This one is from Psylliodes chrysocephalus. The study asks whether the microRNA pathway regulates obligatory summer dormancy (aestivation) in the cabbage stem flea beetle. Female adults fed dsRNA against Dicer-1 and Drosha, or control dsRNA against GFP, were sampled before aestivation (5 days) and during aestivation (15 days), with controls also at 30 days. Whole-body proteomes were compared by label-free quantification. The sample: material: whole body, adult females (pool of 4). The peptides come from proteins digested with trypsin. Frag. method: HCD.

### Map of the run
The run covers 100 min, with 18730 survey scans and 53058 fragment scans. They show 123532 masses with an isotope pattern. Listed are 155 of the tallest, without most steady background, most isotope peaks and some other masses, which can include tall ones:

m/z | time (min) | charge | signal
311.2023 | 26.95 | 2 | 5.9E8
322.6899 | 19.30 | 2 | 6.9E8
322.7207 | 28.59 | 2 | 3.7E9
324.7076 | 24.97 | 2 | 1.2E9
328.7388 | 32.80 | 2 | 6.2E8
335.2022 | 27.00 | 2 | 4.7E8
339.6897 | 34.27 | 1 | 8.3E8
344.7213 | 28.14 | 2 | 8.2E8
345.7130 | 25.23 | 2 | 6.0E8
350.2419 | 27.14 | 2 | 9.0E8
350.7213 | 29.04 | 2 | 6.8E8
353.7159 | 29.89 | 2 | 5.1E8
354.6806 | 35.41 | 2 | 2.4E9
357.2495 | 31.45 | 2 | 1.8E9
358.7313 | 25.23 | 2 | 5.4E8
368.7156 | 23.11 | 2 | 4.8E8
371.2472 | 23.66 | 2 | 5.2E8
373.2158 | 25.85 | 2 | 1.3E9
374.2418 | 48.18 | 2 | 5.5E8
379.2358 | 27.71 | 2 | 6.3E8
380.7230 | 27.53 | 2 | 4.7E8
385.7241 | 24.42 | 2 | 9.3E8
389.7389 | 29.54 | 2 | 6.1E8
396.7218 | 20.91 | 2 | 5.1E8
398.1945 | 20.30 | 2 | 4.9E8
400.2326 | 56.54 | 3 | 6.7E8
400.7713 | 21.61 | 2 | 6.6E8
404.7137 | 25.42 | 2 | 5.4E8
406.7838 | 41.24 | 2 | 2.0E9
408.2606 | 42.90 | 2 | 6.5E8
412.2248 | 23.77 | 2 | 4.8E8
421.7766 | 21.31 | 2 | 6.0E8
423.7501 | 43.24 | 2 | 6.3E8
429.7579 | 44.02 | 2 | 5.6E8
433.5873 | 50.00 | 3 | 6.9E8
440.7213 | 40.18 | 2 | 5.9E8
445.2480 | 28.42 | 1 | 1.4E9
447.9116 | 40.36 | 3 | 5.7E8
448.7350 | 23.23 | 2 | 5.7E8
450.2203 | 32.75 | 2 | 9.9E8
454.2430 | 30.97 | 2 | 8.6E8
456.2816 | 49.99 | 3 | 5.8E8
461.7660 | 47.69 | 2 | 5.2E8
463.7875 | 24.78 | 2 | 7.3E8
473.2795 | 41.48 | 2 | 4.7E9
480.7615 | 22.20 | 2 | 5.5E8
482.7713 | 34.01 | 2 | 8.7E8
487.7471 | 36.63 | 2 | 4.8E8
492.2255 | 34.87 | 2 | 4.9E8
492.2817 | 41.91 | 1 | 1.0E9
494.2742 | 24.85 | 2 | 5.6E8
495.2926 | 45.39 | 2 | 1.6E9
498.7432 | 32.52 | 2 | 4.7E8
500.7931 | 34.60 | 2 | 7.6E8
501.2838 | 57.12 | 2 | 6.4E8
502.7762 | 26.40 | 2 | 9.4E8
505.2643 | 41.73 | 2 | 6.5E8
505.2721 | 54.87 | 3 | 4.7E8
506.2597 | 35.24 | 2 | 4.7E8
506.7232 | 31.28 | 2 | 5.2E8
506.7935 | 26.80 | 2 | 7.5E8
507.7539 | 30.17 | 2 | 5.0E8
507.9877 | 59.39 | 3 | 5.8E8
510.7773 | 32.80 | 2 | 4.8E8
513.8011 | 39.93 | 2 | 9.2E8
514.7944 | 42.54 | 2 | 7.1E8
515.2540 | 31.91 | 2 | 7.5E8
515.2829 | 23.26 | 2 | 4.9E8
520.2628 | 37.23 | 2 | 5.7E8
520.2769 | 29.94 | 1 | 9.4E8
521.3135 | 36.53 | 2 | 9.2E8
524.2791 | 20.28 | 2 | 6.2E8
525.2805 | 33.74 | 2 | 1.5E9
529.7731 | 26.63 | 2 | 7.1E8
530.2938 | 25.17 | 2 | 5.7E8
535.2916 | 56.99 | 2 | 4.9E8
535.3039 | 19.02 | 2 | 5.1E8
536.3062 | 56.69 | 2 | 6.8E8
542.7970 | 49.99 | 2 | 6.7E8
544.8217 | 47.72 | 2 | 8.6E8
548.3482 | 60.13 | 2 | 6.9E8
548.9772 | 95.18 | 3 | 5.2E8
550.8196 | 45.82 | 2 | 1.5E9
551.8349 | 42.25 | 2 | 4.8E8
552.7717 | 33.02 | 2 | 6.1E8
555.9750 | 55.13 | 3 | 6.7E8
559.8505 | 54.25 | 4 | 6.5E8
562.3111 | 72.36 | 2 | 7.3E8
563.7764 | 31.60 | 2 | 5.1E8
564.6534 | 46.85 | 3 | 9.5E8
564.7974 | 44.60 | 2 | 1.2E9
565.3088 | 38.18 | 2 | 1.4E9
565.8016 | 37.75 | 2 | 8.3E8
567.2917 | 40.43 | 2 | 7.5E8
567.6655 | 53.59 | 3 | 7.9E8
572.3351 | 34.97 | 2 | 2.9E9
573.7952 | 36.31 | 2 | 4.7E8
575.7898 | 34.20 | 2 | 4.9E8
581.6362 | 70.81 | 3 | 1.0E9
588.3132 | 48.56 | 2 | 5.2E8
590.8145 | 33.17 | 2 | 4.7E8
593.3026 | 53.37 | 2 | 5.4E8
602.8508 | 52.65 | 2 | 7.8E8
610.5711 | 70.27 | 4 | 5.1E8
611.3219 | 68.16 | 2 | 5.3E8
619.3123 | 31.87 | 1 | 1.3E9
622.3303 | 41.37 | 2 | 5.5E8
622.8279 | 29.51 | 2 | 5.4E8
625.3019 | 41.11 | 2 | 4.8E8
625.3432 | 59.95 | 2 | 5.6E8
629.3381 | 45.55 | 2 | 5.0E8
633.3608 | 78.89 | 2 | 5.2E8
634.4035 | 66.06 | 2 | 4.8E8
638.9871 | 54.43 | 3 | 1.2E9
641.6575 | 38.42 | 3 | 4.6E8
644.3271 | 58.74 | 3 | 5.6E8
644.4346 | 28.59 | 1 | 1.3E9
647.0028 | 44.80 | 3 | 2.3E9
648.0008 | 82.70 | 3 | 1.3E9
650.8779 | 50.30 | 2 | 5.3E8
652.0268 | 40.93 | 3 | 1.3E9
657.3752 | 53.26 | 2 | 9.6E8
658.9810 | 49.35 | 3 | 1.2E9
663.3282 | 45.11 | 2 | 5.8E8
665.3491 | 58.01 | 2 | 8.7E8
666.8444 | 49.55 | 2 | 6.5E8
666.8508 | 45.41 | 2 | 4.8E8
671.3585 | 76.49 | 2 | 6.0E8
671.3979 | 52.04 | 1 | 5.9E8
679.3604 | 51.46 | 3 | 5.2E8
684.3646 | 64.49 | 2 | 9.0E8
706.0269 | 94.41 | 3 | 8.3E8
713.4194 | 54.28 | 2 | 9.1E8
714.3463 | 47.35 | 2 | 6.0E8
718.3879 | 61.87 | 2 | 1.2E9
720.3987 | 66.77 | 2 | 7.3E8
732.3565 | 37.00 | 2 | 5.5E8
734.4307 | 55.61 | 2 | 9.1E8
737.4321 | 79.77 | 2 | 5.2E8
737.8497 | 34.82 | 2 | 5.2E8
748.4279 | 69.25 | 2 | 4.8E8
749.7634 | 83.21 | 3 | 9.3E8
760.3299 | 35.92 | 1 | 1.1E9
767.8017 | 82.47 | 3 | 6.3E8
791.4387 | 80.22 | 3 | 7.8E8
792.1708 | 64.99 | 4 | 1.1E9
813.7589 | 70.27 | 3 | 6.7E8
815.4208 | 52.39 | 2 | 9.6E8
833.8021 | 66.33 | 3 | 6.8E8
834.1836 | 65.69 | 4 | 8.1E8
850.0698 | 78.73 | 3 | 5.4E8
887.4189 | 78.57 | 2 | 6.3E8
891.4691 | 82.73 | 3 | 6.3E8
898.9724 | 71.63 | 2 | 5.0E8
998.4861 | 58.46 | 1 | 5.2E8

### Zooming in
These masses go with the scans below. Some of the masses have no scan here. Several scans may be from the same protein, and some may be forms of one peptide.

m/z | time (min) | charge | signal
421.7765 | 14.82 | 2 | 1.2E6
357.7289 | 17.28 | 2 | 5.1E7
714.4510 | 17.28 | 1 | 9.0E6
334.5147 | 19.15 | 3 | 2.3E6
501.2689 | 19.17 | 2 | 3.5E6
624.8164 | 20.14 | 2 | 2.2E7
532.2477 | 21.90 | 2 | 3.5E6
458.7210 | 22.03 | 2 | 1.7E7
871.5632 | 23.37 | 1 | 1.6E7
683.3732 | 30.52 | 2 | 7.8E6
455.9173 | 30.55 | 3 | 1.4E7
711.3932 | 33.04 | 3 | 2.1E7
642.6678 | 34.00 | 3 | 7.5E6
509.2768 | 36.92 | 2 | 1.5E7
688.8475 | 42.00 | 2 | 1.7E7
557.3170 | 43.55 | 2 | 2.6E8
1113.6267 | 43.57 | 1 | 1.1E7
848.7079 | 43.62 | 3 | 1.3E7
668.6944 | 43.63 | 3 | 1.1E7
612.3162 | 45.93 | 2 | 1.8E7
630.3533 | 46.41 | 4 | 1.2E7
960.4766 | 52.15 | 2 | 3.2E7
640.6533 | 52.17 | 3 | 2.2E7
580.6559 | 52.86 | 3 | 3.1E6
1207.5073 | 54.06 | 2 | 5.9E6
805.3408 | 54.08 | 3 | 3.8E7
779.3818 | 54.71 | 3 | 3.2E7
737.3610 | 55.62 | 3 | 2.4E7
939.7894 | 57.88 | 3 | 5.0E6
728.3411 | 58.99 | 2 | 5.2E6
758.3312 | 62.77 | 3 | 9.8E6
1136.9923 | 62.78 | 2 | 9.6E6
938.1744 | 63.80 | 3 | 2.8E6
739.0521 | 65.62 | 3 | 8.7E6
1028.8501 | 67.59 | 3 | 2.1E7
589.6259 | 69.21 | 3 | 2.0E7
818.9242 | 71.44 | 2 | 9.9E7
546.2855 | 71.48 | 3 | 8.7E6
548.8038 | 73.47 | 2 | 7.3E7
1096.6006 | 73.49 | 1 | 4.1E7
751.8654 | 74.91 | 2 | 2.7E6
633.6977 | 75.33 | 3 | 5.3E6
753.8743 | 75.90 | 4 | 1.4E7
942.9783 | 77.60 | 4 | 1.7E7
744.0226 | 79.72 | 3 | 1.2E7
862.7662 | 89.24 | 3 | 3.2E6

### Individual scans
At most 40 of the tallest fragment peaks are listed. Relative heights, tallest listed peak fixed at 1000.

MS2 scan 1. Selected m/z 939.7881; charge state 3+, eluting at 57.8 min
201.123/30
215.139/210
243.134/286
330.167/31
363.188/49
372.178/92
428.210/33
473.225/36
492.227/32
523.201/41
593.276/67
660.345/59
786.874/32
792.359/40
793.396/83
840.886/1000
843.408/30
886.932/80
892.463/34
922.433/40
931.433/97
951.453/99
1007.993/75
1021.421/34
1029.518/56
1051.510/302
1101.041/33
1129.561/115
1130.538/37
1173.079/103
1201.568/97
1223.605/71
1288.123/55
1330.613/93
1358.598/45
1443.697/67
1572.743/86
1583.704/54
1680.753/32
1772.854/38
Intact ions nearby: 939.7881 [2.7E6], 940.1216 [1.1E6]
Sequences that fit:
1. LEETSGVSIESIEIEGDHVSITETDK (secure)
Protein: Uncharacterized protein (PSYICH_LOCUS4384, A0A9P0CR35)
Interpreted peaks: 201.12 internal SI; 215.14 a(2); 243.13 b(2); 330.17 internal SIE; 363.19 y(3); 372.18 b(3); 473.23 b(4); 492.23 y(4); 593.28 y(5); 786.87 y(14)++; 793.40 y(7); 843.41 y(15)++; 886.93 y(16)++; 892.46 y(8); 951.45 y(17)++; 1007.99 y(18)++; 1029.52 y(9); 1051.51 y(19)++; 1101.04 y(20)++; 1129.56 y(21)++; 1173.08 y(22)++; 1201.57 y(11); 1223.61 y(23)++; 1288.12 y(24)++; 1330.61 y(12); 1443.70 y(13); 1572.74 y(14); 1772.85 y(16)

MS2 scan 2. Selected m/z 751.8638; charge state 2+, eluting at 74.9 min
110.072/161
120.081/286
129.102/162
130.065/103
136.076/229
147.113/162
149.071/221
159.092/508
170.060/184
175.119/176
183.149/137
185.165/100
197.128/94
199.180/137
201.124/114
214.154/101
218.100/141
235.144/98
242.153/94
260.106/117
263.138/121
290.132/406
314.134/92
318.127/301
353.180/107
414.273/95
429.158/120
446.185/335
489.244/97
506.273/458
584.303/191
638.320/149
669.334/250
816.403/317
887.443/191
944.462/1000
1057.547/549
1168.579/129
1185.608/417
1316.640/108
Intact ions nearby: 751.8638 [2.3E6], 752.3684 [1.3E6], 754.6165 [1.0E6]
Sequences that fit:
1. WMQLGAFYPFSR (secure)
Protein: P-type domain-containing protein (PSYICH_LOCUS518, A0A9P0G2X7)
Interpreted peaks: 120.08 immonium F; 136.08 immonium Y; 159.09 immonium W; 175.12 y(1); 260.11 internal MQ; 290.13 a(2); 318.13 b(2); 429.16 b(3)-NH3; 446.19 b(3); 489.24 y(4)-NH3; 506.27 y(4); 584.30 y(10)-H2O++; 669.33 y(5); 816.40 y(6); 887.44 y(7); 944.46 y(8); 1057.55 y(9); 1168.58 y(10)-NH3; 1185.61 y(10); 1316.64 y(11)

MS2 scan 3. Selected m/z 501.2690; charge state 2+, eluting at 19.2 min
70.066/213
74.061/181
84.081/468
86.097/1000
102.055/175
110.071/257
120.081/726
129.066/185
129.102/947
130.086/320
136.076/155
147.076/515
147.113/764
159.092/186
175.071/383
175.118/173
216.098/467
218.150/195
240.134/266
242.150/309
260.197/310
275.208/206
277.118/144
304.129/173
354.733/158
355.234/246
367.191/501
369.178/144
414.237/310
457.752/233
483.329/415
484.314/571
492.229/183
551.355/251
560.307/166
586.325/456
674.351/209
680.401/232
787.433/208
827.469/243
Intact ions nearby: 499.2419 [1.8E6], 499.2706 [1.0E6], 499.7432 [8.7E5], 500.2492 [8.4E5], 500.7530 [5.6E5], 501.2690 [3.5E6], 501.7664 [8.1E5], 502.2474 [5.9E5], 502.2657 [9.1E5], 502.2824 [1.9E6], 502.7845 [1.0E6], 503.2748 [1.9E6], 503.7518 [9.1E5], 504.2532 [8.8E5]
Sequences that fit:
1. SSFEYLKK (secure)
Protein: ADF-H domain-containing protein (PSYICH_LOCUS6932, A0A9P0CVM0)
Interpreted peaks: 84.08 immonium K-NH3; 86.10 immonium L/I; 102.06 immonium E; 120.08 immonium F; 129.10 y(1)-H2O; 130.09 y(1)-NH3; 136.08 immonium Y; 147.08 a(2); 147.11 y(1); 175.07 b(2); 275.21 y(2); 277.12 internal FE; 304.13 b(3)-H2O; 414.24 y(6)++; 457.75 y(7)++; 551.36 y(4); 680.40 y(5); 827.47 y(6)

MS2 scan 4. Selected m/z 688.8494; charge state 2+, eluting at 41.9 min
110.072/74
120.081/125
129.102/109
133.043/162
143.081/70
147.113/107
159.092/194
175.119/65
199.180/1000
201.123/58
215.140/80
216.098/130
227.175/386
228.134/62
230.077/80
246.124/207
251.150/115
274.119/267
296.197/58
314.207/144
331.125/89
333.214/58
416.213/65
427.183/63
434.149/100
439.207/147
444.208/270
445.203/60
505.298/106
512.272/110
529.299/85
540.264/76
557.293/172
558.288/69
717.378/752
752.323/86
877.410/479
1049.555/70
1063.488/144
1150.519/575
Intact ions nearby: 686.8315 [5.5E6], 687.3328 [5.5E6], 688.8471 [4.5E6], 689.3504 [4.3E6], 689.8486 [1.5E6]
Sequences that fit:
1. LISWC[Carbamidomethyl]PDTASVK (secure)
Protein: ADF-H domain-containing protein (PSYICH_LOCUS6932, A0A9P0CVM0)
Interpreted peaks: 129.10 y(1)-H2O; 133.04 immonium C(cam); 147.11 y(1); 159.09 immonium W; 199.18 a(2); 201.12 internal IS; 227.18 b(2); 246.12 internal SW-CO; 274.12 internal SW; 296.20 b(3)-H2O; 314.21 b(3); 333.21 y(3); 434.15 internal SWC[Carbamidomethyl]; 439.21 y(8)++; 505.30 y(5); 717.38 y(7); 877.41 y(8); 1063.49 y(9); 1150.52 y(10)

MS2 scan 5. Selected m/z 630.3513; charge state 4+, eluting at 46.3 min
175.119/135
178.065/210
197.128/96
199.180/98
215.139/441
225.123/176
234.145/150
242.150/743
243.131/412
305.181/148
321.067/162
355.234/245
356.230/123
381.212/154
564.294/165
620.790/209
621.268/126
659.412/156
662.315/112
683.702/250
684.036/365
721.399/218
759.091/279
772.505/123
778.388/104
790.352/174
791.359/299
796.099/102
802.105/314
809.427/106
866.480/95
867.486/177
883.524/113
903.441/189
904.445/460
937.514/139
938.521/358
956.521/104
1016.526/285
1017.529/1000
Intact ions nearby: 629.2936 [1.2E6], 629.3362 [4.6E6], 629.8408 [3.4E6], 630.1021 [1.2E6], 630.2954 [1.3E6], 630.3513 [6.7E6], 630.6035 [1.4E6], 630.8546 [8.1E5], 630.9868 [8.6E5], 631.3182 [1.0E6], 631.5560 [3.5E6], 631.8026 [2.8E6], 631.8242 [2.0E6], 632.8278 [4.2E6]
Sequences that fit: no confident match

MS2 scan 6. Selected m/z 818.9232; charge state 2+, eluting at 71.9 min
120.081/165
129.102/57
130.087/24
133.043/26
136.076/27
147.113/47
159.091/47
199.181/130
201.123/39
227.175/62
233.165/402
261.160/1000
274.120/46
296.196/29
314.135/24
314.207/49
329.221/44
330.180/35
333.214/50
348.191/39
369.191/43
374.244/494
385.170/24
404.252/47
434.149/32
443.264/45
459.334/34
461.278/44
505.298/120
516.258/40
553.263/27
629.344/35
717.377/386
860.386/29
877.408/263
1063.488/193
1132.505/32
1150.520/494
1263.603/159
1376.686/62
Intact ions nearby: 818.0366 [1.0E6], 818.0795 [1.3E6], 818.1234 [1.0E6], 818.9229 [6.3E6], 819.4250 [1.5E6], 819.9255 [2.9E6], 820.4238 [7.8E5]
Relative to scan 4, this peptide measures about 260.15 Da heavier. Recurring here: scan 4's y(1), y(3), y(5), y(7), y(8), y(9) and y(10).
Sequences that fit:
1. LFLISWC[Carbamidomethyl]PDTASVK (secure)
Protein: ADF-H domain-containing protein (PSYICH_LOCUS6932, A0A9P0CVM0)
Interpreted peaks: 120.08 immonium F; 129.10 y(1)-H2O; 130.09 y(1)-NH3; 133.04 immonium C(cam); 147.11 y(1); 159.09 immonium W; 199.18 internal LI-CO; 201.12 internal IS; 227.18 internal LI; 233.17 a(2); 261.16 b(2); 274.12 internal SW; 296.20 internal LIS-H2O; 314.14 internal PDT; 314.21 internal LIS; 333.21 y(3); 374.24 b(3); 385.17 internal PDTA; 404.25 y(4); 434.15 internal SWC[Carbamidomethyl]; 461.28 internal FLIS; 505.30 y(5); 717.38 y(7); 860.39 y(8)-NH3; 877.41 y(8); 1063.49 y(9); 1132.51 y(10)-H2O; 1150.52 y(10); 1263.60 y(11); 1376.69 y(12)

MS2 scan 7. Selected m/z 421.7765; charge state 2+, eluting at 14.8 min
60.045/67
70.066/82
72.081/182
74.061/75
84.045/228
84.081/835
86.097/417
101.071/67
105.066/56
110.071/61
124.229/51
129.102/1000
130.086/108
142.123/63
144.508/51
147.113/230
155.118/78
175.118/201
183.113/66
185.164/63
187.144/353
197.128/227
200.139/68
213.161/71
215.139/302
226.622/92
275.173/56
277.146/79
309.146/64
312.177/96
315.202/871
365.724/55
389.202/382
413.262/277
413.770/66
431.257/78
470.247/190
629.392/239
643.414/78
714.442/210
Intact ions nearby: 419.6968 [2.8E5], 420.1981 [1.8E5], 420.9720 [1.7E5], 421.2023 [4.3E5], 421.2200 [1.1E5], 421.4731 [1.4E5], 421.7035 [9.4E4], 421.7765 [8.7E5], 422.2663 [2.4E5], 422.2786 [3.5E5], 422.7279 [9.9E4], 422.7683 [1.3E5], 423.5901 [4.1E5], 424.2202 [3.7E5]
Sequences that fit:
1. KALVGVQK (secure)
Protein: ADF-H domain-containing protein (PSYICH_LOCUS6932, A0A9P0CVM0)
Interpreted peaks: 72.08 immonium V; 84.05 immonium Q-NH3; 84.08 immonium K-NH3; 86.10 immonium L/I; 101.07 immonium Q; 129.10 y(1)-H2O; 130.09 y(1)-NH3; 147.11 y(1); 183.11 b(2)-NH3; 200.14 b(2); 275.17 y(2); 413.26 precursor-NH3++; 431.26 y(4); 643.41 y(6); 714.44 y(7)

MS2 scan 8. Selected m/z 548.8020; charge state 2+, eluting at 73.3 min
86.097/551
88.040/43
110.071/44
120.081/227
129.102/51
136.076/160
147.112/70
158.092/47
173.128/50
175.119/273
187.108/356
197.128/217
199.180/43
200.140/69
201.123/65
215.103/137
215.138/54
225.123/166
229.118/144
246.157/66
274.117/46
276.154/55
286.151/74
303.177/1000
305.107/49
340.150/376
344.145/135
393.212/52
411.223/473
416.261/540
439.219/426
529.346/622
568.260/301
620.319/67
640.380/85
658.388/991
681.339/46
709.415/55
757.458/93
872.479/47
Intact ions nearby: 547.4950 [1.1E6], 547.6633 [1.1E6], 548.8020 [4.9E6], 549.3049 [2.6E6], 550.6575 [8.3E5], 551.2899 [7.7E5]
Sequences that fit:
1. [Gln->pyro-Glu]-QIDVELIGAR (secure)
Protein: ADF-H domain-containing protein (PSYICH_LOCUS6932, A0A9P0CVM0)
Interpreted peaks: 86.10 immonium L/I; 88.04 immonium D; 158.09 y(1)-NH3; 175.12 y(1); 187.11 internal DV-CO; 197.13 a(2); 201.12 internal ID-CO; 215.10 internal DV; 225.12 b(2); 229.12 internal ID; 246.16 y(2); 286.15 y(3)-NH3; 303.18 y(3); 340.15 b(3); 344.15 internal DVE; 411.22 a(4); 416.26 y(4); 439.22 b(4); 529.35 y(5); 568.26 b(5); 640.38 y(6)-H2O; 658.39 y(6); 681.34 b(6); 757.46 y(7); 872.48 y(8)

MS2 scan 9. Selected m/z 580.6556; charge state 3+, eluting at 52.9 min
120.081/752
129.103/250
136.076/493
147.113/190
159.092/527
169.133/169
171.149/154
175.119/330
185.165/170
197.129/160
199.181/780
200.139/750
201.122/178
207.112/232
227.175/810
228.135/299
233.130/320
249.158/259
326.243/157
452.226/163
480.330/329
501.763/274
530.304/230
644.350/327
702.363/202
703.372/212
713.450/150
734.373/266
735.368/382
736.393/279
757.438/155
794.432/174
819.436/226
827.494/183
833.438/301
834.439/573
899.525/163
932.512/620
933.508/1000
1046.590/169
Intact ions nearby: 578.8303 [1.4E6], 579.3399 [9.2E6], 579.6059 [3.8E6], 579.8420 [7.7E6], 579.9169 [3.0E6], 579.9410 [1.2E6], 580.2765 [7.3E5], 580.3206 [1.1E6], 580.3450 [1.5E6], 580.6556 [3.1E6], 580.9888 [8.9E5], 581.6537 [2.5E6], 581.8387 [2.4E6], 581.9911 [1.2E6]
Sequences that fit:
1. KYSLITFELNGNALR at M+1 (favoured)
Protein: P-type domain-containing protein (PSYICH_LOCUS518, A0A9P0G2X7), if the peptide is right
Interpreted peaks: 120.08 immonium F; 136.08 immonium Y; 175.12 y(1); 530.30 y(5); 644.35 y(6); 757.44 y(7)

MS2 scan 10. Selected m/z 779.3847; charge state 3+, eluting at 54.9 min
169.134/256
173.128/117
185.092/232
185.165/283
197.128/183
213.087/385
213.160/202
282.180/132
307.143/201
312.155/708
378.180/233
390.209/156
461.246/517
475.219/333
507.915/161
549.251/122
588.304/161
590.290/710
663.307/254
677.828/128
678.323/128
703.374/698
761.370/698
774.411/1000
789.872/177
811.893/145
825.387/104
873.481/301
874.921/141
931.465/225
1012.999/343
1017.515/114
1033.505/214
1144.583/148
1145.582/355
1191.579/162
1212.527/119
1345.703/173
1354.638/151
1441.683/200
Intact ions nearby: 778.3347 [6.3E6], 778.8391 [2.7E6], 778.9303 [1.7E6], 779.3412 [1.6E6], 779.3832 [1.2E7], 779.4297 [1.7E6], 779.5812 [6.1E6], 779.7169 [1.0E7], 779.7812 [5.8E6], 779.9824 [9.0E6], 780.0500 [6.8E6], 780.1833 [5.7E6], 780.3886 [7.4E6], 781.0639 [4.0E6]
Sequences that fit:
1. DPVYIVAHSYGTC[Carbamidomethyl]VALEATNR (secure)
Protein: Uncharacterized protein (PSYICH_LOCUS4384, A0A9P0CR35)
Interpreted peaks: 169.13 internal PV-CO; 185.09 a(2); 185.17 internal IV-CO; 197.13 internal PV; 213.09 b(2); 213.16 internal IV; 312.16 b(3); 390.21 y(3); 461.25 y(4); 475.22 b(4); 588.30 b(5); 590.29 y(5); 677.83 y(12)++; 678.32 y(12)++ isotope; 703.37 y(6); 774.41 y(7); 789.87 y(14)++; 825.39 y(15)++; 873.48 y(8); 874.92 y(16)++; 931.47 y(17)++; 1013.00 y(18)++; 1033.51 y(9); 1191.58 y(11); 1354.64 y(12); 1441.68 y(13)

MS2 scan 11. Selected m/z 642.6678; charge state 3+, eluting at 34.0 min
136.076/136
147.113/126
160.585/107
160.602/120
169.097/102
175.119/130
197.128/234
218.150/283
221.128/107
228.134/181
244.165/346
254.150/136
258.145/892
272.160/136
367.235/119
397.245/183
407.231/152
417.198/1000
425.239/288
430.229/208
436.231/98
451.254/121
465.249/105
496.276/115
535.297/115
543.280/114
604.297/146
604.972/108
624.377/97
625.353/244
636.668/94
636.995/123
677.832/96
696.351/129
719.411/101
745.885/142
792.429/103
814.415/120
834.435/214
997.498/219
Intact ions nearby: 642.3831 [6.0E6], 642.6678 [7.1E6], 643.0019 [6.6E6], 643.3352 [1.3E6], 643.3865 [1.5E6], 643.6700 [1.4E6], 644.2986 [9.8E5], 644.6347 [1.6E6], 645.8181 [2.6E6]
Sequences that fit:
1. LNAHVVASHYDFLNTPK (secure)
Protein: Uncharacterized protein (PSYICH_LOCUS4384, A0A9P0CR35)
Interpreted peaks: 136.08 immonium Y; 147.11 y(1); 221.13 y(4)-H2O++; 228.13 b(2); 244.17 y(2); 258.15 internal VAS; 436.23 b(4); 465.25 b(9)++; 535.30 b(5); 543.28 y(14)+++; 604.30 b(11)++; 604.97 y(16)+++; 636.67 precursor-H2O+++; 637.00 precursor-NH3+++; 677.83 b(12)++; 696.35 y(12)++; 719.41 y(6); 745.89 y(13)++; 792.43 b(8); 814.42 y(14)++; 834.44 y(7); 997.50 y(8)

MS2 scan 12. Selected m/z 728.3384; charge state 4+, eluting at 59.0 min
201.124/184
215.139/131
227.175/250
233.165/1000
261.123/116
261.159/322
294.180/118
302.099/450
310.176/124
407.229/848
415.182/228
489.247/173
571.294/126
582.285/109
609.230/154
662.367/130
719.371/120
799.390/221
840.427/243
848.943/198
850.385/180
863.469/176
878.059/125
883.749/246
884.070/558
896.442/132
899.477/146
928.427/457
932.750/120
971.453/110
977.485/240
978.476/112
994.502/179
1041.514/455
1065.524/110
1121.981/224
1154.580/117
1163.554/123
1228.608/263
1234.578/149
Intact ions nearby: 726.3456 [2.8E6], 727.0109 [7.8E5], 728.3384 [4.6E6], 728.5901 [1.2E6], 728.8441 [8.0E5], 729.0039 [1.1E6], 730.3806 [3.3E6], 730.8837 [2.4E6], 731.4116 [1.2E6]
Sequences that fit:
1. LFTC[Carbamidomethyl]EQDHSPFDVVAWHGNYVPYK at M+1 (probable)
Protein: Homogentisate 1,2-dioxygenase (PSYICH_LOCUS9825, A0A9P0D0Z8)
Interpreted peaks: 233.17 a(2); 261.12 internal PY; 261.16 b(2); 310.18 y(2); 407.23 y(3); 489.25 y(8)++; 582.29 y(9)++; 840.43 y(7); 883.75 y(22)+++; 896.44 y(15)++; 932.75 y(23)+++; 977.49 y(8); 1163.55 y(9); 1234.58 y(10)

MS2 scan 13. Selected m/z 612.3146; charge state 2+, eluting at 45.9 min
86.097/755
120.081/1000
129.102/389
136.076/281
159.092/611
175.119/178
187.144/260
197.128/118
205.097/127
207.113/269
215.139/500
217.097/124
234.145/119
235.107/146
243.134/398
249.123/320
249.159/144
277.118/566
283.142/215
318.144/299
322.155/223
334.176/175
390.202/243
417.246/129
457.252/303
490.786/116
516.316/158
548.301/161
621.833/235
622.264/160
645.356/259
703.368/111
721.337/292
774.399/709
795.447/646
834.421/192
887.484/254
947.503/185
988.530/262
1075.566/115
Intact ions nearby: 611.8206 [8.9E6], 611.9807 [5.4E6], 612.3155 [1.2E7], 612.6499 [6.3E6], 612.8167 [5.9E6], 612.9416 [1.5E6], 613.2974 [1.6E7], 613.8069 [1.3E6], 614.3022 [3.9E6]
Sequences that fit:
1. FELLVASDDSK (secure)
Protein: P-type domain-containing protein (PSYICH_LOCUS518, A0A9P0G2X7)
Interpreted peaks: 86.10 immonium L/I; 120.08 immonium F; 129.10 y(1)-H2O; 234.15 y(2); 249.12 a(2); 277.12 b(2); 390.20 b(3); 622.26 y(6); 721.34 y(7); 834.42 y(8); 947.50 y(9)

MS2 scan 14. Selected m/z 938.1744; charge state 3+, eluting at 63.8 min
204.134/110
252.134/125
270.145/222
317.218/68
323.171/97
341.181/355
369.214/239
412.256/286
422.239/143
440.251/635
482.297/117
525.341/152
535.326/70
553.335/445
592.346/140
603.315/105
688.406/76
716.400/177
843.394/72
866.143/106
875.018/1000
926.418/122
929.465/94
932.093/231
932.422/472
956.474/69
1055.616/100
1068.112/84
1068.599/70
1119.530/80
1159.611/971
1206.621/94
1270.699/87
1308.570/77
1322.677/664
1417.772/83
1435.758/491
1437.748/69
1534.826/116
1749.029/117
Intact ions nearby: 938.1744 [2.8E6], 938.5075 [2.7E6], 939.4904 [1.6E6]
Sequences that fit: unassigned

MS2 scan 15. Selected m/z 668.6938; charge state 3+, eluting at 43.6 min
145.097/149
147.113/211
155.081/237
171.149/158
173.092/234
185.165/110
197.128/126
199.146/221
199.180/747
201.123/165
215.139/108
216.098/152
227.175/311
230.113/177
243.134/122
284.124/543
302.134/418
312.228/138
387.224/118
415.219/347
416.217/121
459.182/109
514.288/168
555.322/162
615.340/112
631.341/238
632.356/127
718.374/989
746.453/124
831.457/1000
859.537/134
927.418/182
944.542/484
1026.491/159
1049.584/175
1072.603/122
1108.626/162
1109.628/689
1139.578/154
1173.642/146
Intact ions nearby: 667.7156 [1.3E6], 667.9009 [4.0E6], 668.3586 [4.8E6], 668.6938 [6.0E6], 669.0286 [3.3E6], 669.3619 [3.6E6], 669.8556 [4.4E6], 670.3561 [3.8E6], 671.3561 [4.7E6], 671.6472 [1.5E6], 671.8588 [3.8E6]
Sequences that fit:
1. ATEIVTSQTQILSNEQIK at M+1 (secure)
Protein: Uncharacterized protein (PSYICH_LOCUS4384, A0A9P0CR35)
Interpreted peaks: 145.10 a(2); 147.11 y(1); 155.08 b(2)-H2O; 173.09 b(2); 199.18 internal IL-CO; 201.12 internal VT; 215.14 internal EI-CO; 216.10 internal SQ; 227.18 internal IL; 230.11 internal QT; 243.13 internal EI; 284.12 b(3)-H2O; 302.13 b(3); 387.22 a(4); 415.22 b(4); 416.22 internal VTSQ; 459.18 internal SNEQ; 514.29 b(5); 615.34 b(6); 631.34 y(5); 718.37 y(6); 831.46 y(7); 944.54 y(8); 1072.60 y(9); 1173.64 y(10)

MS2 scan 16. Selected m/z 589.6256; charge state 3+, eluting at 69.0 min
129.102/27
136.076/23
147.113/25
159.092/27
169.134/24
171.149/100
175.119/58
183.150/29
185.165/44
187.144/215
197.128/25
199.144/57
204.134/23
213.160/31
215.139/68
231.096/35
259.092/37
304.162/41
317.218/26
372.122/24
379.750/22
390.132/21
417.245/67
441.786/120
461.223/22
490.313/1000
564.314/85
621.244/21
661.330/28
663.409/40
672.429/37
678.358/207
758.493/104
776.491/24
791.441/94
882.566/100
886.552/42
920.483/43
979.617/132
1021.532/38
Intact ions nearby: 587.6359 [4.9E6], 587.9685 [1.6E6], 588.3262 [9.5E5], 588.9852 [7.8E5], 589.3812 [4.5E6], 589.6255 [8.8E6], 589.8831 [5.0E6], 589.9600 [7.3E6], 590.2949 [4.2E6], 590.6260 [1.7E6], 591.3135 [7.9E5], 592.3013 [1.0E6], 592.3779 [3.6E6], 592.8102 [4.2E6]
Sequences that fit:
1. TIEEMAATEINFIER (secure)
Protein: Uncharacterized protein (PSYICH_LOCUS4384, A0A9P0CR35)
Interpreted peaks: 175.12 y(1); 187.14 a(2); 197.13 b(2)-H2O; 215.14 b(2); 304.16 y(2); 372.12 internal EEM-H2O; 390.13 internal EEM; 417.25 y(3); 564.31 y(4); 661.33 y(5)-NH3; 678.36 y(5); 791.44 y(6); 920.48 y(7); 1021.53 y(8)

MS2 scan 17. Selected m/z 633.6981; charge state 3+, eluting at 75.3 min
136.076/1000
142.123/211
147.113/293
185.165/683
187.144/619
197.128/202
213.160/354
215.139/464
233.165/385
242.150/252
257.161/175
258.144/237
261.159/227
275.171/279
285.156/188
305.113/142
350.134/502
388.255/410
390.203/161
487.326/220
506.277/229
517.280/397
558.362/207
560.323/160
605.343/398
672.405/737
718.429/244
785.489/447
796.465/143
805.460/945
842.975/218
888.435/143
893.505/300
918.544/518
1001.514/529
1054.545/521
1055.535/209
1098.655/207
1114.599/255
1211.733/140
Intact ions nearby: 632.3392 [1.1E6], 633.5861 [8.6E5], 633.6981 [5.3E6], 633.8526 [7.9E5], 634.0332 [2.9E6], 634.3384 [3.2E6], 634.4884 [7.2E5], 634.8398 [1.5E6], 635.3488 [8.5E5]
Sequences that fit:
1. ITETDKLAEIINAVIQK (secure)
Protein: Uncharacterized protein (PSYICH_LOCUS4384, A0A9P0CR35)
Interpreted peaks: 147.11 y(1); 185.17 internal VI-CO; 187.14 a(2); 197.13 b(2)-H2O; 213.16 internal VI; 215.14 b(2); 242.15 internal IQ; 257.16 y(2)-H2O; 258.14 y(2)-NH3; 275.17 y(2); 285.16 internal NAV; 388.26 y(3); 487.33 y(4); 558.36 y(5); 605.34 b(11)-H2O++; 672.41 y(6); 785.49 y(7); 842.98 y(15)++; 893.51 y(16)++; 1001.51 b(9); 1098.66 y(10); 1114.60 b(10); 1211.73 y(11)

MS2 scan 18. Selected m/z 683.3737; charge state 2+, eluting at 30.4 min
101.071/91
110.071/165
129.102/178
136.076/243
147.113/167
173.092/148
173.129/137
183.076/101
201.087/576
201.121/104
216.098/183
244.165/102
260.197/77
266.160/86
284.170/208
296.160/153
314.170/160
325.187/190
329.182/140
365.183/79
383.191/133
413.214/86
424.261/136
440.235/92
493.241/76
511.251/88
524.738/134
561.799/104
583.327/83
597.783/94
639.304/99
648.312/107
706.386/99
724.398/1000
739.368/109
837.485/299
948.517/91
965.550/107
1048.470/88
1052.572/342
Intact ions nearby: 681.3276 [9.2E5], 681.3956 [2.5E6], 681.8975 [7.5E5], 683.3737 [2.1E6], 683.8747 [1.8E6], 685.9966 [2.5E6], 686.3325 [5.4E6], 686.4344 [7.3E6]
Sequences that fit:
1. EALSQLPTLEHK (secure)
Protein: Uncharacterized protein (PSYICH_LOCUS4384, A0A9P0CR35)
Interpreted peaks: 101.07 immonium Q; 110.07 immonium H; 129.10 y(1)-H2O; 147.11 y(1); 173.09 a(2); 183.08 b(2)-H2O; 201.09 b(2); 216.10 internal SQ; 266.16 y(2)-H2O; 284.17 y(2); 296.16 b(3)-H2O; 314.17 b(3); 329.18 internal LSQ; 383.19 b(4)-H2O; 413.21 y(3); 511.25 b(5)-H2O; 583.33 y(10)++; 706.39 y(6)-H2O; 724.40 y(6); 837.49 y(7); 948.52 y(8)-NH3; 965.55 y(8); 1052.57 y(9)

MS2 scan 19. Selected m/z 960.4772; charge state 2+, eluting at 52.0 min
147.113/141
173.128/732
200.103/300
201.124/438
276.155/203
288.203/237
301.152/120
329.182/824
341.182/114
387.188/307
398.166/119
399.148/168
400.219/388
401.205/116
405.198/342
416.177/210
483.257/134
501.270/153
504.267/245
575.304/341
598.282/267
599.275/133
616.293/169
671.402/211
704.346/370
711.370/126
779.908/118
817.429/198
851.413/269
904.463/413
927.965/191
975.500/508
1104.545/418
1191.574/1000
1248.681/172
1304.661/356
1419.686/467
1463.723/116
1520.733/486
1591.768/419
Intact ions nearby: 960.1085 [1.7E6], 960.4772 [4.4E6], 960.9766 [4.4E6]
Sequences that fit:
1. SIQATDLSEASIEAVEEK (secure)
Protein: ADF-H domain-containing protein (PSYICH_LOCUS6932, A0A9P0CVM0)
Interpreted peaks: 147.11 y(1); 173.13 a(2); 200.10 internal QA; 201.12 b(2); 276.16 y(2); 301.15 internal QAT; 329.18 b(3); 387.19 y(3)-H2O; 400.22 b(4); 401.21 internal ATDL; 405.20 y(3); 416.18 internal QATD; 483.26 b(5)-H2O; 501.27 b(5); 504.27 y(4); 575.30 y(5); 598.28 b(6)-H2O; 616.29 b(6); 704.35 y(6); 711.37 b(7)-H2O; 817.43 y(7); 851.41 y(16)-H2O++; 904.46 y(8); 975.50 y(9); 1104.55 y(10); 1191.57 y(11); 1304.66 y(12); 1419.69 y(13); 1520.73 y(14); 1591.77 y(15)

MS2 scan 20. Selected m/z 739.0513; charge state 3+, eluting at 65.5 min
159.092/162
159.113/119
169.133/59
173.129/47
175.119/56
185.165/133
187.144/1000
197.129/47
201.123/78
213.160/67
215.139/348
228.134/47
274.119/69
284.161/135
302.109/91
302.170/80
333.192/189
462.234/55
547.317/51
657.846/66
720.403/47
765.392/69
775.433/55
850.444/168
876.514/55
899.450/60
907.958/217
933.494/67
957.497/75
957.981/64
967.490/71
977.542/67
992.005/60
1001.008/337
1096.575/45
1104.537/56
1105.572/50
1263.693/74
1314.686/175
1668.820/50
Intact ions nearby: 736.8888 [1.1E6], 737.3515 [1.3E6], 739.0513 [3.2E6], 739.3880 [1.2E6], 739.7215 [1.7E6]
Sequences that fit:
1. TLSVDGLNTPLHSSFALEWK (secure)
Protein: P-type domain-containing protein (PSYICH_LOCUS518, A0A9P0G2X7)
Interpreted peaks: 159.09 immonium W; 173.13 internal LS-CO; 187.14 a(2); 197.13 b(2)-H2O; 201.12 internal LS; 215.14 b(2); 228.13 internal LN; 284.16 b(3)-H2O; 302.17 b(3); 333.19 y(2); 462.23 y(3); 657.85 y(11)++; 765.39 y(13)++; 850.44 y(15)++; 899.45 y(16)-NH3++; 907.96 y(16)++; 957.50 y(17)++; 967.49 y(8); 992.01 y(18)-H2O++; 1001.01 y(18)++; 1314.69 y(11)

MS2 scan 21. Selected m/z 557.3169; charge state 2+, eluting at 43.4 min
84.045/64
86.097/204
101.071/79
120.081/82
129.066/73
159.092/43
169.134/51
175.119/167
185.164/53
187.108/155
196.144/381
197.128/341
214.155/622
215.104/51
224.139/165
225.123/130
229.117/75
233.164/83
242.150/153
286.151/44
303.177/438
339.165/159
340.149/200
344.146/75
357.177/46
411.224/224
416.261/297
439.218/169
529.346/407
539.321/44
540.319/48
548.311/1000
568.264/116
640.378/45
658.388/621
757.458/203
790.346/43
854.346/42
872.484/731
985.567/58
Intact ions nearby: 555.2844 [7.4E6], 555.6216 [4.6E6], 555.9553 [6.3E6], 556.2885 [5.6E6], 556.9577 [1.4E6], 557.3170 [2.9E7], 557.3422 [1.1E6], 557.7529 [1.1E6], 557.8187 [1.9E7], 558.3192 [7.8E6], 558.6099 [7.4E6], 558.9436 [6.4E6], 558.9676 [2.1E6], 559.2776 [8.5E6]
Compared with scan 8, this peptide measures about 17.03 Da heavier. Shared peaks include scan 8's y(1), y(3), y(4), y(5), y(6), y(7) and y(8). Shifted by that mass: that scan's b(2) to 242.15, b(3) to 357.18.
Sequences that fit:
1. QIDVELIGAR (secure)
Protein: ADF-H domain-containing protein (PSYICH_LOCUS6932, A0A9P0CVM0)
Interpreted peaks: 84.05 immonium E-H2O; 86.10 immonium L/I; 101.07 a(1); 129.07 internal GA; 175.12 y(1); 187.11 internal DV-CO; 214.16 a(2); 215.10 internal DV; 224.14 b(2)-H2O; 225.12 b(2)-NH3; 229.12 internal ID; 242.15 b(2); 286.15 y(3)-NH3; 303.18 y(3); 339.17 b(3)-H2O; 340.15 b(3)-NH3; 344.15 internal DVE; 357.18 b(3); 416.26 y(4); 439.22 b(4)-NH3; 529.35 y(5); 548.31 precursor-H2O++; 568.26 b(5)-NH3; 640.38 y(6)-H2O; 658.39 y(6); 757.46 y(7); 872.48 y(8); 985.57 y(9)

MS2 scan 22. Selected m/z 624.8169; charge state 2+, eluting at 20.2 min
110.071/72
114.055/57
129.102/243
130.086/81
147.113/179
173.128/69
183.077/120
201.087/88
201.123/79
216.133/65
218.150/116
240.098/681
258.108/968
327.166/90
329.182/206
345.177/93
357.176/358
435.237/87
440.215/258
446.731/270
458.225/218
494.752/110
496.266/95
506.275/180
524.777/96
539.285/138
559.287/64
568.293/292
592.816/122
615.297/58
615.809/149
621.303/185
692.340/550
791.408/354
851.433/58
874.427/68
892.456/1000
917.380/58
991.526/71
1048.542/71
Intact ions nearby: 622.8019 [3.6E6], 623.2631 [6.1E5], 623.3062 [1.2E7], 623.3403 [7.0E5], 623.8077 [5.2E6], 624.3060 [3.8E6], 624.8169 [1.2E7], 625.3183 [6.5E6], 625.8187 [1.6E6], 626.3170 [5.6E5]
Sequences that fit:
1. [Acetyl]-ASGVTVADAC[Carbamidomethyl]KK (secure)
Protein: ADF-H domain-containing protein (PSYICH_LOCUS6932, A0A9P0CVM0)
Interpreted peaks: 114.06 b(1); 129.10 y(1)-H2O; 130.09 y(1)-NH3; 147.11 y(1); 173.13 internal VT-CO; 183.08 b(2)-H2O; 201.09 b(2); 201.12 internal VT; 240.10 b(3)-H2O; 258.11 b(3); 329.18 a(4); 345.18 internal SGVT; 357.18 b(4); 435.24 y(3); 440.22 b(5)-H2O; 446.73 y(8)++; 458.23 b(5); 496.27 y(9)++; 506.28 y(4); 524.78 y(10)++; 539.29 b(6)-H2O; 559.29 y(11)-H2O++; 568.29 y(11)++; 615.81 precursor-H2O++; 621.30 y(5); 692.34 y(6); 791.41 y(7); 892.46 y(8); 991.53 y(9); 1048.54 y(10)

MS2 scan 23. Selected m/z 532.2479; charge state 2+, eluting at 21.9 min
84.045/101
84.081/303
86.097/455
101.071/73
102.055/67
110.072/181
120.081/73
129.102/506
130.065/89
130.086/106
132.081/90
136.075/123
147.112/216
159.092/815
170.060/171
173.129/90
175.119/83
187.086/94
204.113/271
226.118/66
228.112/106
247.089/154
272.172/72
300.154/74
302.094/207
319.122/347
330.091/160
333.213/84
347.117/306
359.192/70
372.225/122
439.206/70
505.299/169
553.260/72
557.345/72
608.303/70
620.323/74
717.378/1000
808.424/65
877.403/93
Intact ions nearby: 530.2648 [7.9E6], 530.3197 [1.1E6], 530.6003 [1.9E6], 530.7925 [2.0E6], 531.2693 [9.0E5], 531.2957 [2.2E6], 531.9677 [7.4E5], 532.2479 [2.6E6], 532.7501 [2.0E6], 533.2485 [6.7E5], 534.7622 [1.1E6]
Relative to scan 4, this peptide measures about 313.20 Da lighter. Recurring here: that scan's y(1), y(3), y(5), y(7), y(8) and y(8)++.
Sequences that fit:
1. WC[Carbamidomethyl]PDTASVK (secure)
Protein: ADF-H domain-containing protein (PSYICH_LOCUS6932, A0A9P0CVM0)
Interpreted peaks: 84.08 immonium K-NH3; 129.10 y(1)-H2O; 130.09 y(1)-NH3; 147.11 y(1); 159.09 immonium W; 319.12 a(2); 333.21 y(3); 347.12 b(2); 359.19 y(7)++; 439.21 y(8)++; 505.30 y(5); 620.32 y(6); 717.38 y(7); 877.40 y(8)

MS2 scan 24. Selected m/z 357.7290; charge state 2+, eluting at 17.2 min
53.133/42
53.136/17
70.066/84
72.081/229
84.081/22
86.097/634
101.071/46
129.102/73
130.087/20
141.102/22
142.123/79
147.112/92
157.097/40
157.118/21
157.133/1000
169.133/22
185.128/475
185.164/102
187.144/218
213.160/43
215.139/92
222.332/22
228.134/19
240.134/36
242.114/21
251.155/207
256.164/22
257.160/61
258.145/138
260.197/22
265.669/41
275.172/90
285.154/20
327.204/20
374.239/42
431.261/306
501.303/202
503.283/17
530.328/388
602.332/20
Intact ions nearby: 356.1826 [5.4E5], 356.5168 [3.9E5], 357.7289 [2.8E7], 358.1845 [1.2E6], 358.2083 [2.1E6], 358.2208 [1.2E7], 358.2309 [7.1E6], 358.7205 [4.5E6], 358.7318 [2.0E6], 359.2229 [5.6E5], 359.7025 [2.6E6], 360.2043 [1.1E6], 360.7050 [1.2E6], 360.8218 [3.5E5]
Against scan 7, this peptide measures about 128.10 Da lighter. Shared peaks include scan 7's y(1), y(2) and y(4).
Sequences that fit:
1. ALVGVQK (probable)
Protein: ADF-H domain-containing protein (PSYICH_LOCUS6932, A0A9P0CVM0)
Interpreted peaks: 72.08 immonium V; 84.08 immonium K-NH3; 86.10 immonium L/I; 101.07 immonium Q; 129.10 y(1)-H2O; 130.09 y(1)-NH3; 147.11 y(1); 157.10 internal VG; 157.13 a(2); 185.13 b(2); 185.16 internal LV-CO; 213.16 internal LV; 228.13 internal VQ; 256.16 internal VGV; 257.16 y(2)-H2O; 258.15 y(2)-NH3; 265.67 y(5)++; 275.17 y(2); 285.15 internal GVQ; 374.24 y(3); 431.26 y(4); 530.33 y(5)

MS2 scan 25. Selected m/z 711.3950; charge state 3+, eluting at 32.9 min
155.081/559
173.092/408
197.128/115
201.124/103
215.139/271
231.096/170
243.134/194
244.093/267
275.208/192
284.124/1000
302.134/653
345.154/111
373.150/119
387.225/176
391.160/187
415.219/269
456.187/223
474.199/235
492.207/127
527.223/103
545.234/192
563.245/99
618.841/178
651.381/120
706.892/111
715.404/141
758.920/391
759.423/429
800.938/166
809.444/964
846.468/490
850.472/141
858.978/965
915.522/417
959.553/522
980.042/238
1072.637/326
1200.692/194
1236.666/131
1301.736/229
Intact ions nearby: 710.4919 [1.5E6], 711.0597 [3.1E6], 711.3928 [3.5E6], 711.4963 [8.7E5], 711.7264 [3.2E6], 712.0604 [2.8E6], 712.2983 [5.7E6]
Sequences that fit:
1. ATEIVTSQTQILSNEQIKK at M+1 (secure)
Protein: Uncharacterized protein (PSYICH_LOCUS4384, A0A9P0CR35)
Interpreted peaks: 155.08 b(2)-H2O; 173.09 b(2); 201.12 internal VT; 215.14 internal EI-CO; 231.10 internal TE; 243.13 internal EI; 244.09 internal NE; 275.21 y(2); 284.12 b(3)-H2O; 302.13 b(3); 387.23 a(4); 415.22 b(4); 651.38 y(11)++; 706.89 y(12)-NH3++; 715.40 y(12)++; 758.92 y(13)++; 759.42 y(13)++ isotope; 800.94 y(14)-NH3++; 809.44 y(14)++; 846.47 y(7); 850.47 y(15)-NH3++; 858.98 y(15)++; 915.52 y(16)++; 959.55 y(8); 980.04 y(17)++; 1072.64 y(9); 1200.69 y(10); 1301.74 y(11)

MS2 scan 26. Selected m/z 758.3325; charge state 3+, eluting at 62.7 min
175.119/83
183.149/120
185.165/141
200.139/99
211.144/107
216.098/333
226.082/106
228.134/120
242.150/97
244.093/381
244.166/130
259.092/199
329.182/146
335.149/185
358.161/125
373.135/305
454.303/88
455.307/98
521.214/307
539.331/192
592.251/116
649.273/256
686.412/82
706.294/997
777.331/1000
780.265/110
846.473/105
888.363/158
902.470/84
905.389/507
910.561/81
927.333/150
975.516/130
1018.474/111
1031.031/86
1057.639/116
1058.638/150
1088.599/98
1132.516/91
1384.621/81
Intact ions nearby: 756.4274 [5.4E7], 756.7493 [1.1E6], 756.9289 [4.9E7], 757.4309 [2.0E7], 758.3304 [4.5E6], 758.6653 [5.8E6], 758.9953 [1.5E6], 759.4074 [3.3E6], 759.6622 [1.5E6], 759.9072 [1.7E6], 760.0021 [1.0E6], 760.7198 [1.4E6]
Sequences that fit:
1. NEEYEDFLTNLQAGGAGEC[Carbamidomethyl]R (secure)
Protein: ADF-H domain-containing protein (PSYICH_LOCUS6932, A0A9P0CVM0)
Interpreted peaks: 175.12 y(1); 200.14 internal NL-CO; 216.10 a(2); 226.08 b(2)-H2O; 228.13 internal NL; 242.15 internal LQ; 244.09 b(2); 259.09 internal EE; 329.18 internal LTN; 335.15 y(2); 373.14 b(3); 521.21 y(4); 592.25 y(5); 649.27 y(6); 706.29 y(7); 777.33 y(8); 780.27 b(6); 888.36 y(9)-NH3; 905.39 y(9); 927.33 b(7); 1018.47 y(10); 1132.52 y(11)

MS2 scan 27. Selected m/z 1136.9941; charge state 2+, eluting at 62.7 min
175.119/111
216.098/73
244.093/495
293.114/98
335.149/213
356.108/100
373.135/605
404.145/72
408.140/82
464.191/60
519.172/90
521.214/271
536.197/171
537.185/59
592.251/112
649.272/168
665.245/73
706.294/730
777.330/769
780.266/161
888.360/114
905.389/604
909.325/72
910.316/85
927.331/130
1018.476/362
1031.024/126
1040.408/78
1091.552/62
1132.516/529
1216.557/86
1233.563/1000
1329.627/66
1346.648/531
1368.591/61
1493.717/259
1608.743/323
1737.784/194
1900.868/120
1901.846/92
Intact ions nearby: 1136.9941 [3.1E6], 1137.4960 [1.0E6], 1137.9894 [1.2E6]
Same neutral mass as scan 26, at another charge and at about the same time. Shared peaks include scan 26's y(4), y(5), y(6), y(7), y(8), y(9), y(10) and y(11).
Sequences that fit:
1. NEEYEDFLTNLQAGGAGEC[Carbamidomethyl]R (secure)
Protein: ADF-H domain-containing protein (PSYICH_LOCUS6932, A0A9P0CVM0)
Interpreted peaks: 175.12 y(1); 216.10 a(2); 244.09 b(2); 293.11 internal EY; 335.15 y(2); 356.11 b(3)-NH3; 373.14 b(3); 408.14 internal YED; 464.19 y(3); 519.17 b(4)-NH3; 521.21 y(4); 536.20 b(4); 537.19 internal EYED; 592.25 y(5); 649.27 y(6); 665.25 b(5); 706.29 y(7); 777.33 y(8); 780.27 b(6); 888.36 y(9)-NH3; 905.39 y(9); 909.33 b(7)-H2O; 910.32 b(7)-NH3; 927.33 b(7); 1018.48 y(10); 1132.52 y(11); 1233.56 y(12); 1329.63 y(13)-NH3; 1346.65 y(13); 1368.59 b(11); 1493.72 y(14); 1608.74 y(15); 1737.78 y(16)

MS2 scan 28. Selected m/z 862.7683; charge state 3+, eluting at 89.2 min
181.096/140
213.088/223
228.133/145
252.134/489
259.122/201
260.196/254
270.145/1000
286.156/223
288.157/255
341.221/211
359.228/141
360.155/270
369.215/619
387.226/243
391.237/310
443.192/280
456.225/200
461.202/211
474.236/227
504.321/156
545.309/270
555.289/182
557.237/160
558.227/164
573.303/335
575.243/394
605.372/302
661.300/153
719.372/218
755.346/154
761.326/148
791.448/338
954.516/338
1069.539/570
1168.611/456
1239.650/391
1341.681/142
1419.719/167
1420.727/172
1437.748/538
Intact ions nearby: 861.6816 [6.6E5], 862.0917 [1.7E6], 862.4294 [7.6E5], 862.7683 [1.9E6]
Sequences that fit:
1. VSTVWPDFTNPTAVDYWTLMLK at M+2 (secure)
Protein: P-type domain-containing protein (PSYICH_LOCUS518, A0A9P0G2X7)
Interpreted peaks: 213.09 internal PD; 260.20 y(2); 270.15 b(3)-H2O; 286.16 internal VW; 288.16 b(3); 359.23 a(4); 360.16 internal PDF; 369.22 b(4)-H2O; 387.23 b(4); 391.24 y(3); 461.20 internal PDFT; 474.24 internal STVW; 504.32 y(4); 545.31 a(5); 555.29 b(5)-H2O; 573.30 b(5); 575.24 internal PDFTN; 605.37 y(5); 719.37 y(12)++; 791.45 y(6); 954.52 y(7); 1069.54 y(8); 1168.61 y(9); 1239.65 y(10); 1419.72 y(12)-H2O; 1420.73 y(12)-NH3; 1437.75 y(12)

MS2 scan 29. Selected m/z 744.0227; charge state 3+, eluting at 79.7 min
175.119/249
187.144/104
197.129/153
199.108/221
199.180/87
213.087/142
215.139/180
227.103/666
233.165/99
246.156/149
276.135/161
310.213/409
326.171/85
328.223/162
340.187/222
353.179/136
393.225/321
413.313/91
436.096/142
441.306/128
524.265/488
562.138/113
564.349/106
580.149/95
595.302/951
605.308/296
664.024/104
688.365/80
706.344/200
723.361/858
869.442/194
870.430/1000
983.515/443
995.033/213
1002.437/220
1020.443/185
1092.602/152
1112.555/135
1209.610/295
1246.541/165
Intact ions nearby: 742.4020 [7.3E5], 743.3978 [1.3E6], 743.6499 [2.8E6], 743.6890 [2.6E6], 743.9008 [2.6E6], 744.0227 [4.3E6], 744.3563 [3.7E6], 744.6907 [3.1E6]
Sequences that fit:
1. ITLIC[Carbamidomethyl]C[Carbamidomethyl]DGSPELFQAMFAR at M+1 (secure)
Protein: Uncharacterized protein (PSYICH_LOCUS4384, A0A9P0CR35)
Interpreted peaks: 175.12 y(1); 187.14 a(2); 197.13 b(2)-H2O; 199.11 internal PE-CO; 215.14 b(2); 227.10 internal PE; 246.16 y(2); 276.14 internal FQ; 310.21 b(3)-H2O; 328.22 b(3); 340.19 internal PEL; 393.23 y(3); 413.31 a(4); 436.10 internal C[Carbamidomethyl]C[Carbamidomethyl]D; 441.31 b(4); 524.27 y(4); 595.30 y(5); 605.31 y(10)++; 723.36 y(6); 870.43 y(7); 983.52 y(8); 1002.44 b(9)-H2O; 1020.44 b(9); 1112.56 y(9); 1209.61 y(10); 1246.54 b(11)

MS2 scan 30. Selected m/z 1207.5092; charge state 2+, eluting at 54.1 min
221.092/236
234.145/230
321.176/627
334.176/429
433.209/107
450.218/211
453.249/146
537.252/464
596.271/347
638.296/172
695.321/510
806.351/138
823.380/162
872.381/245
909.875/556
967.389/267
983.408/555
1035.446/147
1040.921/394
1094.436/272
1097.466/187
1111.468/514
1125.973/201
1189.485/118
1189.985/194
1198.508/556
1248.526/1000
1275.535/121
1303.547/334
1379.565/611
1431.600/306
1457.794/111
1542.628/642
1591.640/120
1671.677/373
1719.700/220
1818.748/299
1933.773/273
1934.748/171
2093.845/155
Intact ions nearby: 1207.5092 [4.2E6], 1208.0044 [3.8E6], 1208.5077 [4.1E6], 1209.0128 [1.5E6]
Sequences that fit:
1. YGLFDFEYMHQC[Carbamidomethyl]QGTSESSK (secure)
Protein: ADF-H domain-containing protein (PSYICH_LOCUS6932, A0A9P0CVM0)
Interpreted peaks: 221.09 b(2); 234.15 y(2); 321.18 y(3); 334.18 b(3); 433.21 internal GLFD; 450.22 y(4); 537.25 y(5); 596.27 b(5); 638.30 y(6); 695.32 y(7); 806.35 y(8)-NH3; 823.38 y(8); 872.38 b(7); 909.88 y(15)++; 967.39 y(16)++; 983.41 y(9); 1035.45 b(8); 1040.92 y(17)++; 1094.44 y(10)-NH3; 1097.47 y(18)++; 1111.47 y(10); 1125.97 y(19)++; 1198.51 precursor-H2O++; 1248.53 y(11); 1303.55 b(10); 1379.57 y(12); 1431.60 b(11); 1542.63 y(13); 1591.64 b(12); 1671.68 y(14); 1719.70 b(13); 1818.75 y(15); 1933.77 y(16); 2093.85 b(17)

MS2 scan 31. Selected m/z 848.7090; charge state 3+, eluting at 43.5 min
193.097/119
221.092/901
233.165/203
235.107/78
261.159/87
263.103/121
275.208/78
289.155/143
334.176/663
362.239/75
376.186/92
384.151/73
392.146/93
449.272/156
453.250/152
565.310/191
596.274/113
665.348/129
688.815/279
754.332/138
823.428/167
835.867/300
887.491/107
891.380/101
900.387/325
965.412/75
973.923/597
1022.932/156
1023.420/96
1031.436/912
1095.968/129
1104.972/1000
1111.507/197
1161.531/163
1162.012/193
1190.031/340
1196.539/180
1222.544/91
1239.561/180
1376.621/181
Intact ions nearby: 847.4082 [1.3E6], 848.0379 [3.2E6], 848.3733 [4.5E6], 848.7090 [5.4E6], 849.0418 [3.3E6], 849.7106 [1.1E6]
Sequences that fit:
1. YGLFDFEYMHQC[Carbamidomethyl]QGTSESSKK at M+2 (secure)
Protein: ADF-H domain-containing protein (PSYICH_LOCUS6932, A0A9P0CVM0)
Interpreted peaks: 193.10 a(2); 221.09 b(2); 233.17 internal LF-CO; 235.11 internal FD-CO; 261.16 internal LF; 263.10 internal FD; 275.21 y(2); 334.18 b(3); 362.24 y(3); 376.19 internal LFD; 392.15 internal DFE; 449.27 y(4); 596.27 b(5); 665.35 y(6); 688.82 y(12)++; 754.33 y(13)++; 835.87 y(14)++; 891.38 y(15)-H2O++; 900.39 y(15)++; 965.41 y(16)-NH3++; 973.92 y(16)++; 1022.93 y(17)-NH3++; 1031.44 y(17)++; 1095.97 y(18)-H2O++; 1104.97 y(18)++; 1111.51 y(10); 1190.03 y(20)++; 1222.54 y(11)-NH3; 1239.56 y(11); 1376.62 y(12)

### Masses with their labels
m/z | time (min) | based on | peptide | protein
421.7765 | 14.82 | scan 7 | KALVGVQK | ADF-H domain-containing protein (A0A9P0CVM0)
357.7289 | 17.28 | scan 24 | ALVGVQK | ADF-H domain-containing protein (A0A9P0CVM0)
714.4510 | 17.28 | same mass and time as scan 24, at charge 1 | ALVGVQK | ADF-H domain-containing protein (A0A9P0CVM0)
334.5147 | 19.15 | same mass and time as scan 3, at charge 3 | SSFEYLKK | ADF-H domain-containing protein (A0A9P0CVM0)
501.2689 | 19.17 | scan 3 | SSFEYLKK | ADF-H domain-containing protein (A0A9P0CVM0)
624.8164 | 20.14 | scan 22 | [Acetyl]-ASGVTVADAC[Carbamidomethyl]KK | ADF-H domain-containing protein (A0A9P0CVM0)
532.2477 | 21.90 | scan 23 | WC[Carbamidomethyl]PDTASVK | ADF-H domain-containing protein (A0A9P0CVM0)
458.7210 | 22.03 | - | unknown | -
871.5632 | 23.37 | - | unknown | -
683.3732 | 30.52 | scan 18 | EALSQLPTLEHK | Uncharacterized protein (A0A9P0CR35)
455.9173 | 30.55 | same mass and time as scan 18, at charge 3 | EALSQLPTLEHK | Uncharacterized protein (A0A9P0CR35)
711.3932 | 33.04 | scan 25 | ATEIVTSQTQILSNEQIKK at M+1 | Uncharacterized protein (A0A9P0CR35)
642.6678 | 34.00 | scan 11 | LNAHVVASHYDFLNTPK | Uncharacterized protein (A0A9P0CR35)
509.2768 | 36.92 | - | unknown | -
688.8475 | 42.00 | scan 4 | LISWC[Carbamidomethyl]PDTASVK | ADF-H domain-containing protein (A0A9P0CVM0)
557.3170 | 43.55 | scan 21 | QIDVELIGAR | ADF-H domain-containing protein (A0A9P0CVM0)
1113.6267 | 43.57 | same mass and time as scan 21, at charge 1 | QIDVELIGAR | ADF-H domain-containing protein (A0A9P0CVM0)
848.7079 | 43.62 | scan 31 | YGLFDFEYMHQC[Carbamidomethyl]QGTSESSKK at M+2 | ADF-H domain-containing protein (A0A9P0CVM0)
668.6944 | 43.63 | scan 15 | ATEIVTSQTQILSNEQIK at M+1 | Uncharacterized protein (A0A9P0CR35)
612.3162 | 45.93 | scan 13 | FELLVASDDSK | P-type domain-containing protein (A0A9P0G2X7)
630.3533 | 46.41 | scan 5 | unknown | -
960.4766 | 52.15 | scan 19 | SIQATDLSEASIEAVEEK | ADF-H domain-containing protein (A0A9P0CVM0)
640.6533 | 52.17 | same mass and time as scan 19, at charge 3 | SIQATDLSEASIEAVEEK | ADF-H domain-containing protein (A0A9P0CVM0)
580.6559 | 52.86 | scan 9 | KYSLITFELNGNALR at M+1 (uncertain) | P-type domain-containing protein (A0A9P0G2X7), if the peptide is right
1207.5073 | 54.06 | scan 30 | YGLFDFEYMHQC[Carbamidomethyl]QGTSESSK | ADF-H domain-containing protein (A0A9P0CVM0)
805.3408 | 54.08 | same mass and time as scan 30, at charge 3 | YGLFDFEYMHQC[Carbamidomethyl]QGTSESSK | ADF-H domain-containing protein (A0A9P0CVM0)
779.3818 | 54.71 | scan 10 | DPVYIVAHSYGTC[Carbamidomethyl]VALEATNR | Uncharacterized protein (A0A9P0CR35)
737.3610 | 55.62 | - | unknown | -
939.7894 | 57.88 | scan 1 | LEETSGVSIESIEIEGDHVSITETDK | Uncharacterized protein (A0A9P0CR35)
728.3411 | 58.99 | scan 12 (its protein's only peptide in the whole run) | LFTC[Carbamidomethyl]EQDHSPFDVVAWHGNYVPYK at M+1 | Homogentisate 1,2-dioxygenase (A0A9P0D0Z8) (rests on one peptide)
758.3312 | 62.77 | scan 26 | NEEYEDFLTNLQAGGAGEC[Carbamidomethyl]R | ADF-H domain-containing protein (A0A9P0CVM0)
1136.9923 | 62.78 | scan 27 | NEEYEDFLTNLQAGGAGEC[Carbamidomethyl]R | ADF-H domain-containing protein (A0A9P0CVM0)
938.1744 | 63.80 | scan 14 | unknown | -
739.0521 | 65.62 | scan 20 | TLSVDGLNTPLHSSFALEWK | P-type domain-containing protein (A0A9P0G2X7)
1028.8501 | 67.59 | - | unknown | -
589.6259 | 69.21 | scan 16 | TIEEMAATEINFIER | Uncharacterized protein (A0A9P0CR35)
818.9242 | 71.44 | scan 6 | LFLISWC[Carbamidomethyl]PDTASVK | ADF-H domain-containing protein (A0A9P0CVM0)
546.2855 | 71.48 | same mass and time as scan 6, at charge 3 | LFLISWC[Carbamidomethyl]PDTASVK | ADF-H domain-containing protein (A0A9P0CVM0)
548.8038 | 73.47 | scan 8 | [Gln->pyro-Glu]-QIDVELIGAR | ADF-H domain-containing protein (A0A9P0CVM0)
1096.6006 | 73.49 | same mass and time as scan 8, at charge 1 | [Gln->pyro-Glu]-QIDVELIGAR | ADF-H domain-containing protein (A0A9P0CVM0)
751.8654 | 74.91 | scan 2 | WMQLGAFYPFSR | P-type domain-containing protein (A0A9P0G2X7)
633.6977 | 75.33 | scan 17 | ITETDKLAEIINAVIQK | Uncharacterized protein (A0A9P0CR35)
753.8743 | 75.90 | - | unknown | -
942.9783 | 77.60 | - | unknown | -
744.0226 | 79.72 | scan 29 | ITLIC[Carbamidomethyl]C[Carbamidomethyl]DGSPELFQAMFAR at M+1 | Uncharacterized protein (A0A9P0CR35)
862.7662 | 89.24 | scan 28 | VSTVWPDFTNPTAVDYWTLMLK at M+2 | P-type domain-containing protein (A0A9P0G2X7)

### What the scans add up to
- Scans 1, 10, 11, 15, 16, 17, 18, 25 and 29: 9 peptides of Uncharacterized protein (PSYICH_LOCUS4384, A0A9P0CR35). These scans cover residues 2050-2081, 2087-2107, 2115-2133, 2163-2174, 2178-2196 and 2240-2276 of its 2276 residues.
- Scans 2, 13, 20 and 28: 4 peptides of P-type domain-containing protein (PSYICH_LOCUS518, A0A9P0G2X7). These scans cover residues 556-577, 734-745, 897-907 and 989-1008 of its 1008 residues. Scan 9 may belong here too.
- Scans 3, 4, 6, 7, 8, 19, 21, 22, 23, 24, 26, 27, 30 and 31: 12 peptides of ADF-H domain-containing protein (PSYICH_LOCUS6932, A0A9P0CVM0). These scans cover residues 2-13, 36-86, 89-102 and 109-141 of its 148 residues.